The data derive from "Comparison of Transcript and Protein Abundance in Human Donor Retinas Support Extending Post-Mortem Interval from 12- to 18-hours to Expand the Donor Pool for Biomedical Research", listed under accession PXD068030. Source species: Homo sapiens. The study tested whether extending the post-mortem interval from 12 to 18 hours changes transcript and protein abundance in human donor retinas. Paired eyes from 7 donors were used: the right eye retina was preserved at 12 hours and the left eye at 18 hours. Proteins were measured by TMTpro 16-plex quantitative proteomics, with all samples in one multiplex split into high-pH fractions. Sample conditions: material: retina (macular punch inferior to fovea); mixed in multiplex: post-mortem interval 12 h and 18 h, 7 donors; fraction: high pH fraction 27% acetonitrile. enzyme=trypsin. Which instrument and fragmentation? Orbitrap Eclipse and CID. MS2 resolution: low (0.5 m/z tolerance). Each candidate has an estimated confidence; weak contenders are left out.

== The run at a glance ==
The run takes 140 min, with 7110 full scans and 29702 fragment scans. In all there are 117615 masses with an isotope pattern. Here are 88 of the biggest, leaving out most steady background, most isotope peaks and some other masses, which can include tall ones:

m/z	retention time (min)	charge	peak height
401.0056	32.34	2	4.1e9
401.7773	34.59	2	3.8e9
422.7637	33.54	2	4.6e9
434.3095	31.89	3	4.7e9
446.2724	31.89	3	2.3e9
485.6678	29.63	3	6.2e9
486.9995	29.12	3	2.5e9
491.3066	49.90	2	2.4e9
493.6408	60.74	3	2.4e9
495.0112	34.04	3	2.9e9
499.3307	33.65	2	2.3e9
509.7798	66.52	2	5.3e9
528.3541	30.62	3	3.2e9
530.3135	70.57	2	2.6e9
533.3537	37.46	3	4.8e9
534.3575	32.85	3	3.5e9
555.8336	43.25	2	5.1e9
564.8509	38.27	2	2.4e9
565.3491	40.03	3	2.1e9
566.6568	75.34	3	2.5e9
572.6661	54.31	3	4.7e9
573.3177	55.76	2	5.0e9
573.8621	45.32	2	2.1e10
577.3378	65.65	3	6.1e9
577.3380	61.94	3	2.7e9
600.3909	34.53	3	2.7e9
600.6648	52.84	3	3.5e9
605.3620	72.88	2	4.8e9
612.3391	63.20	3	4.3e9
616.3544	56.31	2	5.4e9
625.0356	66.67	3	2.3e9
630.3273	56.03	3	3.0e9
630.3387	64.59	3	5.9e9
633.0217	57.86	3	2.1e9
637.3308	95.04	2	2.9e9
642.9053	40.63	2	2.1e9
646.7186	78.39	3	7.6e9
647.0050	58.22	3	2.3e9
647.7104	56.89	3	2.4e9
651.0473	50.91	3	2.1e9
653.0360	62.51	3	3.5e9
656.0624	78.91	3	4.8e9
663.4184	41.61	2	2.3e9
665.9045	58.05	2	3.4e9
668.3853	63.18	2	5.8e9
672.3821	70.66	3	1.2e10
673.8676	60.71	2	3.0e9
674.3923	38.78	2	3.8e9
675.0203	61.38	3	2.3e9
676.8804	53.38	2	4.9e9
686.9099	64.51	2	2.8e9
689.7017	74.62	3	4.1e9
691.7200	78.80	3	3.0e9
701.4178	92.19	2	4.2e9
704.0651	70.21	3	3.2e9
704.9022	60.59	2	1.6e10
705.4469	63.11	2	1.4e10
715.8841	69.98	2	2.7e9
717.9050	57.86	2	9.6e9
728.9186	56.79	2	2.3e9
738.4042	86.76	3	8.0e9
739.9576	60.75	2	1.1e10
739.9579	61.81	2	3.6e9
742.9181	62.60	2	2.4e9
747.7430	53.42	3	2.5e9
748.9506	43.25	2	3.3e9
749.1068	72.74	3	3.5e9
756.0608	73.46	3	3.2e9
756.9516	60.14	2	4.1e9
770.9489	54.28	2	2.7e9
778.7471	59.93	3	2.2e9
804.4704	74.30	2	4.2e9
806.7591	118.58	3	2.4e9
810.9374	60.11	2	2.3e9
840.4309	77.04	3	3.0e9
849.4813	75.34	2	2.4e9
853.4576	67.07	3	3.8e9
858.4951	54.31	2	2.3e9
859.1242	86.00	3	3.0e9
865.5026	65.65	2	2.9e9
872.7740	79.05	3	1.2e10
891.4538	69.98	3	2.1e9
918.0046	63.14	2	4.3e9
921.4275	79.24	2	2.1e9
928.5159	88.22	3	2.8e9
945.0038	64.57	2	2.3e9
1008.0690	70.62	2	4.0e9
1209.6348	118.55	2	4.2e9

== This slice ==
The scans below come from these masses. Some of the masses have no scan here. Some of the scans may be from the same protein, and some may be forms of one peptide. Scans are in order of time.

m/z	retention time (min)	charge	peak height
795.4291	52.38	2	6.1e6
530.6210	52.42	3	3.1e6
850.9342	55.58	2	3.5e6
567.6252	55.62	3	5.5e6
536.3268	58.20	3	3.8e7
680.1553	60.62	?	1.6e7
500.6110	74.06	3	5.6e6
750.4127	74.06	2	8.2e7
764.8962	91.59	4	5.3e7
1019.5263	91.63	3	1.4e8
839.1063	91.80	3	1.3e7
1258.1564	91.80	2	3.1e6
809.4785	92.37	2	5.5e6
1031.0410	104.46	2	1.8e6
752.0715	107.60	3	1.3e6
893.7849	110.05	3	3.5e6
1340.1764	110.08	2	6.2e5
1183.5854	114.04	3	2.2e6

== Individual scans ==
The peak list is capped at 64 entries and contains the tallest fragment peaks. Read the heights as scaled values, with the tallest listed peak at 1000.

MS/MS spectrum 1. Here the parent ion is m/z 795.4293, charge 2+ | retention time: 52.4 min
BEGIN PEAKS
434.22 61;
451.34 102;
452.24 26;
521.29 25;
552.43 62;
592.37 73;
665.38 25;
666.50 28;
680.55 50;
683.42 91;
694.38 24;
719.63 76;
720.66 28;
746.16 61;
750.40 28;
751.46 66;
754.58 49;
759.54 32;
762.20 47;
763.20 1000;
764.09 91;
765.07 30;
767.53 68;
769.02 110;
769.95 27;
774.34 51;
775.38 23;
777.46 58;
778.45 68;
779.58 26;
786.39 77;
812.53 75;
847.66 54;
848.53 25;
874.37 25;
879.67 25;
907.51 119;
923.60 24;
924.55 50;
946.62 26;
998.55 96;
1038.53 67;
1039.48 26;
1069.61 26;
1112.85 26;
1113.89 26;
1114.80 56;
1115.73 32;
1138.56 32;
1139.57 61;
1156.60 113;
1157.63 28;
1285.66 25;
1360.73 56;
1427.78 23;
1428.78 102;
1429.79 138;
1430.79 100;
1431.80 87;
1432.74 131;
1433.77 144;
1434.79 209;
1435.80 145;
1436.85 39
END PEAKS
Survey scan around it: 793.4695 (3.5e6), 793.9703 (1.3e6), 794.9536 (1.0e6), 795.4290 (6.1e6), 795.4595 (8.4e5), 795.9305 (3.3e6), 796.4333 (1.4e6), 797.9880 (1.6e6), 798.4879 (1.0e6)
Assignment: (+304.21)-ESAWEMTK(+304.21)
Estimated confidence: very strong
Identified fragments: 451.34 [y1]; 552.43 [y2]; 683.42 [y3]; 812.53 [y4]; 998.55 [y5]; 1069.61 [y6]; 1156.60 [y7]; 434.22 [b1]; 521.29 [b2]; 592.37 [b3]; 778.45 [b4]; 907.51 [b5]; 1038.53 [b6]; 665.38 [y3-H2O]; 666.50 [y3-NH3]; 1138.56 [y7-H2O]; 750.40 [a4]; 452.24 [y1 isotope]; 779.58 [b4 isotope]; 1039.48 [b6 isotope]; 1157.63 [y7 isotope]

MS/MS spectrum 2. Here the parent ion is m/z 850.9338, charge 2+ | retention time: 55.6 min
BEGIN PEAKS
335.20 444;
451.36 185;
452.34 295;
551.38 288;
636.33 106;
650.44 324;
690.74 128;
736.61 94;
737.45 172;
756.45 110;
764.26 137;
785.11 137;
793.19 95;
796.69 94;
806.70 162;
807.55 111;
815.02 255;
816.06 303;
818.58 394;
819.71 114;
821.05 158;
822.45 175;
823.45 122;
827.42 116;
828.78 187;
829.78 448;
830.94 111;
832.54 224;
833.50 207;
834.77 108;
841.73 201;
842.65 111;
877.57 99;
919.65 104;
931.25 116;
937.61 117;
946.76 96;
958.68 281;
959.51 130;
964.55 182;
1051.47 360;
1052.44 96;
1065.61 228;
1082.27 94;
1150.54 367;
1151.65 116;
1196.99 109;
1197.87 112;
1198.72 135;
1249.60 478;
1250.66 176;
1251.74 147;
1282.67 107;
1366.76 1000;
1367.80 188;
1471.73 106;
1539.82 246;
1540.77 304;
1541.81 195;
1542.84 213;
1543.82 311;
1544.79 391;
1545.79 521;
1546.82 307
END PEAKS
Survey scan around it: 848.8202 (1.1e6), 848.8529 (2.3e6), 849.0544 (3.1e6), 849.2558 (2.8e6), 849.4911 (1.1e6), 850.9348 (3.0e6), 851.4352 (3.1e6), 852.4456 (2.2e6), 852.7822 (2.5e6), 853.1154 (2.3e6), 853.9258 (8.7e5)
Assignment: (+304.21)-FVVSSLQGEDC(+57.02)R
Estimated confidence: very strong
Identified fragments: 335.20 [y2]; 636.33 [y5]; 764.26 [y6]; 964.55 [y8]; 1051.47 [y9]; 1150.54 [y10]; 1249.60 [y11]; 452.34 [b1]; 551.38 [b2]; 650.44 [b3]; 737.45 [b4]; 937.61 [b6]; 1065.61 [b7]; 1366.76 [b10]; 919.65 [b6-H2O]; 1052.44 [y9 isotope]; 1151.65 [y10 isotope]; 1250.66 [y11 isotope]; 1367.80 [b10 isotope]

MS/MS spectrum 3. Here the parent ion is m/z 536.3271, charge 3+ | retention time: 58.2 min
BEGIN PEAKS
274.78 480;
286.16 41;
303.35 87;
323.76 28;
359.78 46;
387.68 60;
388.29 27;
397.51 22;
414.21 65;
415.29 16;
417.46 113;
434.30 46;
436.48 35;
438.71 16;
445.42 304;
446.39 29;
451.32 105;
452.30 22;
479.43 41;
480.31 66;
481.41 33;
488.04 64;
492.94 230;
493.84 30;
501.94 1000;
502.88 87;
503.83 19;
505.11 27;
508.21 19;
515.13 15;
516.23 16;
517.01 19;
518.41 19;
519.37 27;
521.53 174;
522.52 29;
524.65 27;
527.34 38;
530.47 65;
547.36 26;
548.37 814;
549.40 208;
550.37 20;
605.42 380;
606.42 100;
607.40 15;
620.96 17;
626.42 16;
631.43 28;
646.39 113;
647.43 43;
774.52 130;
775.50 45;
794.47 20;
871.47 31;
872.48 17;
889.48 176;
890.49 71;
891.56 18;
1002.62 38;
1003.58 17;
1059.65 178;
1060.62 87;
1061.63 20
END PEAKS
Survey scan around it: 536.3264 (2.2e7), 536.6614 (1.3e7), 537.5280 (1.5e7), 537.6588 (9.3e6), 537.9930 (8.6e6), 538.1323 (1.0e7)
Assignment: (+304.21)-ENGEVLPLK(+304.21)
Estimated confidence: weak
Identified fragments: 451.32 [y1]; 774.52 [y4]; 387.68 [y4 2+]; 1002.62 [y6]; 501.94 [y6 2+]; 1059.65 [y7]; 548.37 [b2]; 274.78 [b2 2+]; 605.42 [b3]; 303.35 [b3 2+]; 417.46 [b5 2+]; 547.36 [y2-NH3]; 492.94 [y6-H2O 2+]; 521.53 [y7-H2O 2+]; 452.30 [y1 isotope]; 549.40 [b2 isotope]; 606.42 [b3 isotope]; 775.50 [y4 isotope]; 1003.58 [y6 isotope]; 1060.62 [y7 isotope]

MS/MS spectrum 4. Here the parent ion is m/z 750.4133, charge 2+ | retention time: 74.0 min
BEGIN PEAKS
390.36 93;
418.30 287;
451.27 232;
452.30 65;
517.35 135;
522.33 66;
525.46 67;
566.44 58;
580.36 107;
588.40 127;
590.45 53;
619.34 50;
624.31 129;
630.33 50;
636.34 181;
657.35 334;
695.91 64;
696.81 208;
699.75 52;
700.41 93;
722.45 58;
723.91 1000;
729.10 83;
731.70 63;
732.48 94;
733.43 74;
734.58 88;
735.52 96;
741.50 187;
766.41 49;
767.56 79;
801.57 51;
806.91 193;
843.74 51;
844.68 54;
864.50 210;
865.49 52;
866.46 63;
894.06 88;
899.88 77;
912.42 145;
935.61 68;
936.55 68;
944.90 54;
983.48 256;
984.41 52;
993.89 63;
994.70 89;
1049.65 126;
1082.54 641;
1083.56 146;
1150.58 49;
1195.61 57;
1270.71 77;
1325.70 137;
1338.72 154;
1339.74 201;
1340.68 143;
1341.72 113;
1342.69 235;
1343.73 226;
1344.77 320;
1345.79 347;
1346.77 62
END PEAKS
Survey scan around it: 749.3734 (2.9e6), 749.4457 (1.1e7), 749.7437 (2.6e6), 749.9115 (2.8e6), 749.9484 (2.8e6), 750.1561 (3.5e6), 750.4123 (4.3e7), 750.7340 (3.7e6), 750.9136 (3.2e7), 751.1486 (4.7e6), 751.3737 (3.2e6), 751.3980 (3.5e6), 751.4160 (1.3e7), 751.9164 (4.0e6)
Assignment: (+304.21)-IVAFENAFER
Estimated confidence: very strong
Identified fragments: 451.27 [y3]; 522.33 [y4]; 636.34 [y5]; 912.42 [y7]; 983.48 [y8]; 1082.54 [y9]; 418.30 [b1]; 517.35 [b2]; 588.40 [b3]; 735.52 [b4]; 864.50 [b5]; 1049.65 [b7]; 1325.70 [b9]; 619.34 [y5-NH3]; 390.36 [a1]; 741.50 [precursor-H2O 2+]; 452.30 [y3 isotope]; 865.49 [b5 isotope]; 984.41 [y8 isotope]; 1083.56 [y9 isotope]

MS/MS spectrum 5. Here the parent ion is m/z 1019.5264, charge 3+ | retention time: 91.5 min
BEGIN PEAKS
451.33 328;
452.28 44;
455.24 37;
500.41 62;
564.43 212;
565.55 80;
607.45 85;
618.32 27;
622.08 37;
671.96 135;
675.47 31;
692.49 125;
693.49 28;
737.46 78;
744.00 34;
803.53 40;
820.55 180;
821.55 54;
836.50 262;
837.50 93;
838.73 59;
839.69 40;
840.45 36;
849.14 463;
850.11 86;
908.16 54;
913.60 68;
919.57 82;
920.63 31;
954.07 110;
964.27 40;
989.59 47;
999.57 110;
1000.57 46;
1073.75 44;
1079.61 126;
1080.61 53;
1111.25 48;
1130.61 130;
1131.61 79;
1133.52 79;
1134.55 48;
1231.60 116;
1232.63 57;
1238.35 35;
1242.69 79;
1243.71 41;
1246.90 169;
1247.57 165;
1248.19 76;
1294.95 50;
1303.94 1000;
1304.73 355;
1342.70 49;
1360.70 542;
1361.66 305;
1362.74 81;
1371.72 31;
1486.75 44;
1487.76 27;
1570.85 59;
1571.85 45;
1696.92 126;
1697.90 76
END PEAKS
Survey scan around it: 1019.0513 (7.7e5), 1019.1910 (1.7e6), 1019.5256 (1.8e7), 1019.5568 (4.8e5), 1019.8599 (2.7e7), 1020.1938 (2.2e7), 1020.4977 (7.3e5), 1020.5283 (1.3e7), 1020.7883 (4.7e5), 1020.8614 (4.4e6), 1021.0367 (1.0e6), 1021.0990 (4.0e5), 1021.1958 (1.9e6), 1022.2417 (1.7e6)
Assignment: (+304.21)-GFEVVYMTEPIDEYC(+57.02)VQQLK(+304.21)
Estimated confidence: very strong
Identified fragments: 451.33 [y1]; 564.43 [y2]; 692.49 [y3]; 820.55 [y4]; 919.57 [y5]; 1079.61 [y6]; 1242.69 [y7]; 622.08 [y7 2+]; 1371.72 [y8]; 1486.75 [y9]; 744.00 [y9 2+]; 1696.92 [y11]; 849.14 [y11 2+]; 913.60 [y12 2+]; 964.27 [y13 2+]; 1111.25 [y15 2+]; 737.46 [b4]; 836.50 [b5]; 999.57 [b6]; 1130.61 [b7]; 1231.60 [b8]; 1360.70 [b9]; 1570.85 [b11]; 908.16 [b13 2+]; 989.59 [b14 2+]; 1246.90 [b18 2+]; 1303.94 [b19 2+]; 675.47 [y3-NH3]; 803.53 [y4-NH3]; 1342.70 [b9-H2O]; 452.28 [y1 isotope]; 565.55 [y2 isotope]; 693.49 [y3 isotope]; 821.55 [y4 isotope]; 837.50 [b5 isotope]; 920.63 [y5 isotope]; 1000.57 [b6 isotope]; 1080.61 [y6 isotope]; 1131.61 [b7 isotope]; 1232.63 [b8 isotope]; 1243.71 [y7 isotope]; 1361.66 [b9 isotope]; 1487.76 [y9 isotope]; 1571.85 [b11 isotope]; 1697.90 [y11 isotope]

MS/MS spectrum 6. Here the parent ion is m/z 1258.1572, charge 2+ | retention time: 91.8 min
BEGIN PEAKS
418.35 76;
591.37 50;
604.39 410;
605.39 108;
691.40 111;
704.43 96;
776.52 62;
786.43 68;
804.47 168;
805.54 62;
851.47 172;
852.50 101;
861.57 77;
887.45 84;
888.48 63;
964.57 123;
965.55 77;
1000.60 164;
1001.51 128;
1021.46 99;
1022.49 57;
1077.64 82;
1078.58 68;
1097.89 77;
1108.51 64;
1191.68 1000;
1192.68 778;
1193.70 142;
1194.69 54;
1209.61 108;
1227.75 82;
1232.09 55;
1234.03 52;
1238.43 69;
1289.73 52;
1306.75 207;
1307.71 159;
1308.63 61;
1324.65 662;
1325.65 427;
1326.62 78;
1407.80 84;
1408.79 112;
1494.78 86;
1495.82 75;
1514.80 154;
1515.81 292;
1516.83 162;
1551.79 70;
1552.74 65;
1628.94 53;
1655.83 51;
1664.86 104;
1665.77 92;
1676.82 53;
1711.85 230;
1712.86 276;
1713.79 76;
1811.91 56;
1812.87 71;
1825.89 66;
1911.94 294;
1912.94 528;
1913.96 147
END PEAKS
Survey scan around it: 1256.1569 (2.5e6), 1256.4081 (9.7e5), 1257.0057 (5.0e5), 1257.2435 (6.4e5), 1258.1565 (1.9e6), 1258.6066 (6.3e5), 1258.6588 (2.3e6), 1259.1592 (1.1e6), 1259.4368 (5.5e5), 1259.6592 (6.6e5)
Assignment: (+304.21)-IADSIGC(+57.02)STN(+0.98)NILFLTDVTR
Estimated confidence: very strong
Identified fragments: 591.37 [y5]; 704.43 [y6]; 851.47 [y7]; 964.57 [y8]; 1077.64 [y9]; 1191.68 [y10]; 1306.75 [y11]; 1407.80 [y12]; 1494.78 [y13]; 1711.85 [y15]; 1911.94 [y17]; 418.35 [b1]; 604.39 [b3]; 691.40 [b4]; 804.47 [b5]; 861.57 [b6]; 1021.46 [b7]; 1108.51 [b8]; 1209.61 [b9]; 1324.65 [b10]; 1551.79 [b12]; 1664.86 [b13]; 1811.91 [b14]; 1289.73 [y11-NH3]; 786.43 [b5-H2O]; 776.52 [a5]; 605.39 [b3 isotope]; 805.54 [b5 isotope]; 852.50 [y7 isotope]; 965.55 [y8 isotope]; 1022.49 [b7 isotope]; 1078.58 [y9 isotope]; 1192.68 [y10 isotope]; 1307.71 [y11 isotope]; 1325.65 [b10 isotope]; 1495.82 [y13 isotope]; 1552.74 [b12 isotope]; 1665.77 [b13 isotope]; 1712.86 [y15 isotope]; 1812.87 [b14 isotope]

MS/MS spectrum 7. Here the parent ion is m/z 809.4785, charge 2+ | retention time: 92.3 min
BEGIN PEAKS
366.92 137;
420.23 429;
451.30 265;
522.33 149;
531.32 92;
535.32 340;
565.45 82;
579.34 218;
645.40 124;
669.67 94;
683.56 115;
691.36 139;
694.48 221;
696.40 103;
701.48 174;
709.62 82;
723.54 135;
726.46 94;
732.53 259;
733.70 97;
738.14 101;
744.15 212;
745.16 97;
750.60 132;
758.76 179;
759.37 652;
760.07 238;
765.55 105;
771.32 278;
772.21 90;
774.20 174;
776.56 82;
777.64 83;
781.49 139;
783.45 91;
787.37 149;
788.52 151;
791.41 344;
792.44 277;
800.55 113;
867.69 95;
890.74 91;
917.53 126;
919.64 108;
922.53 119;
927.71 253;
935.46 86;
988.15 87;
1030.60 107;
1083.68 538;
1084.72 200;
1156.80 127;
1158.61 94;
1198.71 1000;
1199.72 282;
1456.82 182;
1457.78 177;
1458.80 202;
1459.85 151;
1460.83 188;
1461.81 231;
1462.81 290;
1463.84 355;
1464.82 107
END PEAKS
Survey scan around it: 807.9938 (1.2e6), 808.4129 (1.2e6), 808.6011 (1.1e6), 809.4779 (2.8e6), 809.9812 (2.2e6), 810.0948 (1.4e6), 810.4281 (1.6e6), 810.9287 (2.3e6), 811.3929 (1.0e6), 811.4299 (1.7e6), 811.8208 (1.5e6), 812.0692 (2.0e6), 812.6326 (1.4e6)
Assignment: (+304.21)-N(+0.98)DGVLLLQALTR
Estimated confidence: very strong
Identified fragments: 701.48 [y6]; 927.71 [y8]; 1083.68 [y10]; 1198.71 [y11]; 420.23 [b1]; 535.32 [b2]; 691.36 [b4]; 917.53 [b6]; 1030.60 [b7]; 1158.61 [b8]; 787.37 [b5-NH3]; 800.55 [precursor-H2O 2+]; 1084.72 [y10 isotope]; 1199.72 [y11 isotope]

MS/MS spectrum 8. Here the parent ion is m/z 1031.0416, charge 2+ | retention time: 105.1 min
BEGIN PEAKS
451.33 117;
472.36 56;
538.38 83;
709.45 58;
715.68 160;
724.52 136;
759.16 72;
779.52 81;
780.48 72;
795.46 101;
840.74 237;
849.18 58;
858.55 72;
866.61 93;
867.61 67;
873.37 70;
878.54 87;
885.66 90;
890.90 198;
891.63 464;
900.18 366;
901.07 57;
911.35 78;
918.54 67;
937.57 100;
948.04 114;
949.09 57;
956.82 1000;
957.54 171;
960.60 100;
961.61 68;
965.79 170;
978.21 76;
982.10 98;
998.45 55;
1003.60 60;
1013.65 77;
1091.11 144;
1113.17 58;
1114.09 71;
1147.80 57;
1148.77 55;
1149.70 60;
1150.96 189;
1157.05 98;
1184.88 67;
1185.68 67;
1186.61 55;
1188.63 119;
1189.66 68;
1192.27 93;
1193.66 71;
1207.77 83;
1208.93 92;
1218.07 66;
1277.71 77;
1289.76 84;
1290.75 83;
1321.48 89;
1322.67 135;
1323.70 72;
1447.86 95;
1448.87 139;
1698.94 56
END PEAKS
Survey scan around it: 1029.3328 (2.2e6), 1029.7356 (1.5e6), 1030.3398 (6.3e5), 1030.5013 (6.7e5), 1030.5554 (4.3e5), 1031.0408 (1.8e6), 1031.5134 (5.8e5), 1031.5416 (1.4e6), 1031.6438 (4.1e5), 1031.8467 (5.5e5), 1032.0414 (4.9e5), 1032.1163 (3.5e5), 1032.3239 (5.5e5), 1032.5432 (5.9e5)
Assignment: (+304.21)-LGISGDIDLTSASYTMI
Estimated confidence: strong
Identified fragments: 873.37 [y8]; 960.60 [b7]; 1188.63 [b9]; 1289.76 [b10]; 1447.86 [b12]; 961.61 [b7 isotope]; 1189.66 [b9 isotope]; 1290.75 [b10 isotope]

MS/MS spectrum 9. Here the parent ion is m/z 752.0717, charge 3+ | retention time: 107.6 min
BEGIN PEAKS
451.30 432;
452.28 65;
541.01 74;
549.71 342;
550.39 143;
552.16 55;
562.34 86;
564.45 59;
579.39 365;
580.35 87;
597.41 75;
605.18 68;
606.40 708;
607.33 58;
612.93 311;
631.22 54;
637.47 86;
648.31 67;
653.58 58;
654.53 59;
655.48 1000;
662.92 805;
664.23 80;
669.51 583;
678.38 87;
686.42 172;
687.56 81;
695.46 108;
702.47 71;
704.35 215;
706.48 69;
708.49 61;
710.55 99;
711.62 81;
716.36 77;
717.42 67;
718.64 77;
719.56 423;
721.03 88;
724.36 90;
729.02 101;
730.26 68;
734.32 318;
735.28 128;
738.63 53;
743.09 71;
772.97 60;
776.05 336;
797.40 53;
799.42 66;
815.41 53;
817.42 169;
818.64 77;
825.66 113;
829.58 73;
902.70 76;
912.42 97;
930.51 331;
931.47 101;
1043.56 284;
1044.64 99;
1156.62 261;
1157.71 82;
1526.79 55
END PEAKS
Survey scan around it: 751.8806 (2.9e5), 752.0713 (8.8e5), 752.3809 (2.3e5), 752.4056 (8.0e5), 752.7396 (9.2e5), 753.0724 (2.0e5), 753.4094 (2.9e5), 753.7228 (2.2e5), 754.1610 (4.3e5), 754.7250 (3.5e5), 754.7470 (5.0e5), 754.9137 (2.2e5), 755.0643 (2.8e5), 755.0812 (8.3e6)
Assignment: TGSDLMVLLLLGDESMQK(+304.21)
Estimated confidence: very strong
Identified fragments: 451.30 [y1]; 579.39 [y2]; 797.40 [y4]; 549.71 [y7 2+]; 606.40 [y8 2+]; 662.92 [y9 2+]; 719.56 [y10 2+]; 776.05 [y11 2+]; 825.66 [y12 2+]; 605.18 [b6]; 704.35 [b7]; 817.42 [b8]; 930.51 [b9]; 1043.56 [b10]; 1156.62 [b11]; 772.97 [b15 2+]; 902.70 [b17 2+]; 562.34 [y2-NH3]; 686.42 [b7-H2O]; 799.42 [b8-H2O]; 912.42 [b9-H2O]; 1526.79 [b15-H2O]; 829.58 [b16-H2O 2+]; 710.55 [y3 or y10-H2O 2+]; 452.28 [y1 isotope]; 580.35 [y2 isotope]; 687.56 [b7-H2O isotope]; 931.47 [b9 isotope]; 1044.64 [b10 isotope]; 1157.71 [b11 isotope]

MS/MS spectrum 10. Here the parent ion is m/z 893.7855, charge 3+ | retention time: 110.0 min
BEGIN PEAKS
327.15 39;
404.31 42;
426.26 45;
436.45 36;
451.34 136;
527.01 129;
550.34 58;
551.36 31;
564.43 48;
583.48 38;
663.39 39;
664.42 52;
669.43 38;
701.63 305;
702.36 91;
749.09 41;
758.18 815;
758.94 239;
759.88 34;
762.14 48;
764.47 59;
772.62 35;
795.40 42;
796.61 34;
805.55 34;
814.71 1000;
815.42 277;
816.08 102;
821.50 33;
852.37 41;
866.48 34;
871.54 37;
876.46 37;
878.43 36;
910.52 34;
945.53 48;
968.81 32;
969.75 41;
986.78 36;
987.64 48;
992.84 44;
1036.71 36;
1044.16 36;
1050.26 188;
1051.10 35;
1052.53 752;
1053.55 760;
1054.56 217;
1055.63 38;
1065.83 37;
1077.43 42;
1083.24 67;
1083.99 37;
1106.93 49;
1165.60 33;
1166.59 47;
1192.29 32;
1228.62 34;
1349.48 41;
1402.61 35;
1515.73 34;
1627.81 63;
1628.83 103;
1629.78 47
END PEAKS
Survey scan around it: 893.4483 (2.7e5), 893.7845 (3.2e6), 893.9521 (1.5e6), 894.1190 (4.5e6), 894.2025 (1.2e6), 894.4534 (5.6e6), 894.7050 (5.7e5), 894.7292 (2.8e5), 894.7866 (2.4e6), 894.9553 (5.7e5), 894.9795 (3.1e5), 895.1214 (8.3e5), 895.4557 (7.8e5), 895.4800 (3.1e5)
Assignment: (+304.21)-VFIMDSC(+57.02)DELIPEYLN(+0.98)FIR
Estimated confidence: strong
Identified fragments: 550.34 [y4]; 663.39 [y5]; 1052.53 [y8]; 527.01 [y8 2+]; 1165.60 [y9]; 583.48 [y9 2+]; 762.14 [y12 2+]; 404.31 [b1]; 664.42 [b3]; 795.40 [b4]; 910.52 [b5]; 701.63 [b9 2+]; 758.18 [b10 2+]; 1627.81 [b11]; 814.71 [b11 2+]

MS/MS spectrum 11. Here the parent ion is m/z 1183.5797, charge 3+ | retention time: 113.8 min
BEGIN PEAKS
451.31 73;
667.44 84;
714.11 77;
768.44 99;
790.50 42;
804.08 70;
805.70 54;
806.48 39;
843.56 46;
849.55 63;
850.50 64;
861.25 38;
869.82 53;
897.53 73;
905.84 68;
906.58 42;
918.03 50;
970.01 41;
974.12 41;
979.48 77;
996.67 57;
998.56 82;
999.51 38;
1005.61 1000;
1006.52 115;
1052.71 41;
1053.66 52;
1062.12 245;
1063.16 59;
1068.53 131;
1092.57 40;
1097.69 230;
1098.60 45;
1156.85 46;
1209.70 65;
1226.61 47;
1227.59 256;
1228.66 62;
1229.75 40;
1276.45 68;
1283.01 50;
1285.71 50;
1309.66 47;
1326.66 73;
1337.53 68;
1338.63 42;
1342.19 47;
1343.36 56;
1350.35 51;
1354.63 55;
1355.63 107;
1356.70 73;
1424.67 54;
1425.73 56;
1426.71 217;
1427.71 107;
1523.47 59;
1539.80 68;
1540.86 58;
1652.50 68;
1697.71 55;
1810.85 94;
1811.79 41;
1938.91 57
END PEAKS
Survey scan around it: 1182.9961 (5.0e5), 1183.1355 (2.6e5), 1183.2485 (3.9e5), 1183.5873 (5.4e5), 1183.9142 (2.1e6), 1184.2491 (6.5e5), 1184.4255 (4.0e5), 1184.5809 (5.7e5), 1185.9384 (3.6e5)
Assignment: (+304.21)-TEDSLEGC(+57.02)LDC(+57.02)LLQALAQNN(+0.98)TETSEK(+304.21)
Estimated confidence: weak
Could also be: (+304.21)-TEDSLEGC(+57.02)LDC(+57.02)LLQALAQN(+0.98)NTETSEK(+304.21) (weak); (+304.21)-TEDSLEGC(+57.02)LDC(+57.02)LLQALAQ(+0.98)NNTETSEK(+304.21) (very weak)
Identified fragments under the best match: 451.31 [y1]; 667.44 [y3]; 768.44 [y4]; 897.53 [y5]; 998.56 [y6]; 1227.59 [y8]; 1355.63 [y9]; 1426.71 [y10]; 1539.80 [y11]; 1285.71 [y20 2+]; 1350.35 [y21 2+]; 850.50 [b5]; 979.48 [b6]; 1309.66 [b9]; 1424.67 [b10]; 1697.71 [b12]; 1810.85 [b13]; 905.84 [b13 2+]; 1938.91 [b14]; 970.01 [b14 2+]; 1005.61 [b15 2+]; 1062.12 [b16 2+]; 1097.69 [b17 2+]; 1326.66 [b21 2+]; 974.12 [y15-H2O 2+]; 999.51 [y6 isotope]; 1228.66 [y8 isotope]; 1356.70 [y9 isotope]; 1425.73 [b10 isotope]; 1427.71 [y10 isotope]; 1811.79 [b13 isotope]

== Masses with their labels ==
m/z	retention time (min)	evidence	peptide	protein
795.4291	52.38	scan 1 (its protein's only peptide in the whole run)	(+304.21)-ESAWEMTK(+304.21)	CLCN3 (rests on one peptide)
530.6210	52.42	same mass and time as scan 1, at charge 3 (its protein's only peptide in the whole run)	(+304.21)-ESAWEMTK(+304.21)	CLCN3 (rests on one peptide)
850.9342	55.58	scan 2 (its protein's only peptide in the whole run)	(+304.21)-FVVSSLQGEDC(+57.02)R	COMMD5 (rests on one peptide)
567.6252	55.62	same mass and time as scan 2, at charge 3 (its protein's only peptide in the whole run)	(+304.21)-FVVSSLQGEDC(+57.02)R	COMMD5 (rests on one peptide)
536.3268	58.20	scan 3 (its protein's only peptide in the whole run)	(+304.21)-ENGEVLPLK(+304.21) (only a guess)	CELSR1, if the peptide is right (rests on one peptide)
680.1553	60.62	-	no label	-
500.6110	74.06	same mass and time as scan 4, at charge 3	(+304.21)-IVAFENAFER	USO1
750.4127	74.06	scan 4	(+304.21)-IVAFENAFER	USO1
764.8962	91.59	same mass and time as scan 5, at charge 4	(+304.21)-GFEVVYMTEPIDEYC(+57.02)VQQLK(+304.21)	HSP90AB1 (or a close relative)
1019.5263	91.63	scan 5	(+304.21)-GFEVVYMTEPIDEYC(+57.02)VQQLK(+304.21)	HSP90AB1 (or a close relative)
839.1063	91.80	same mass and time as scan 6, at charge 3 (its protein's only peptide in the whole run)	(+304.21)-IADSIGC(+57.02)STN(+0.98)NILFLTDVTR	ENOPH1 (rests on one peptide)
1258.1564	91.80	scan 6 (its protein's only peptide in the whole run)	(+304.21)-IADSIGC(+57.02)STN(+0.98)NILFLTDVTR	ENOPH1 (rests on one peptide)
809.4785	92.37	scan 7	(+304.21)-N(+0.98)DGVLLLQALTR	USO1
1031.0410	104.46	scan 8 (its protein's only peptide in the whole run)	(+304.21)-LGISGDIDLTSASYTMI	LGALS3 (rests on one peptide)
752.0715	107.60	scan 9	TGSDLMVLLLLGDESMQK(+304.21)	RAP1GDS1
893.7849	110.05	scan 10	(+304.21)-VFIMDSC(+57.02)DELIPEYLN(+0.98)FIR	HSP90AB1
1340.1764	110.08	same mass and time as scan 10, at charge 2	(+304.21)-VFIMDSC(+57.02)DELIPEYLN(+0.98)FIR	HSP90AB1
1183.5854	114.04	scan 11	(+304.21)-TEDSLEGC(+57.02)LDC(+57.02)LLQALAQNN(+0.98)TETSEK(+304.21) (site uncertain)	RAP1GDS1

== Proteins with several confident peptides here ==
- Scans 4 and 7: 2 peptides of General vesicular transport factor p115 (USO1, O60763). These scans cover residues 184-195 and 203-212 of its 962 residues.
- Scans 5 and 10: 2 peptides of Heat shock protein HSP 90-beta (HSP90AB1, P08238). These scans cover residues 360-378 and 507-526 of its 724 residues. 1 of the peptides could also come from a close relative.
- Scans 9 and 11: 2 peptides of Rap1 GTPase-GDP dissociation stimulator 1 (RAP1GDS1, P52306). These scans cover residues 19-44 and 291-308 of its 607 residues.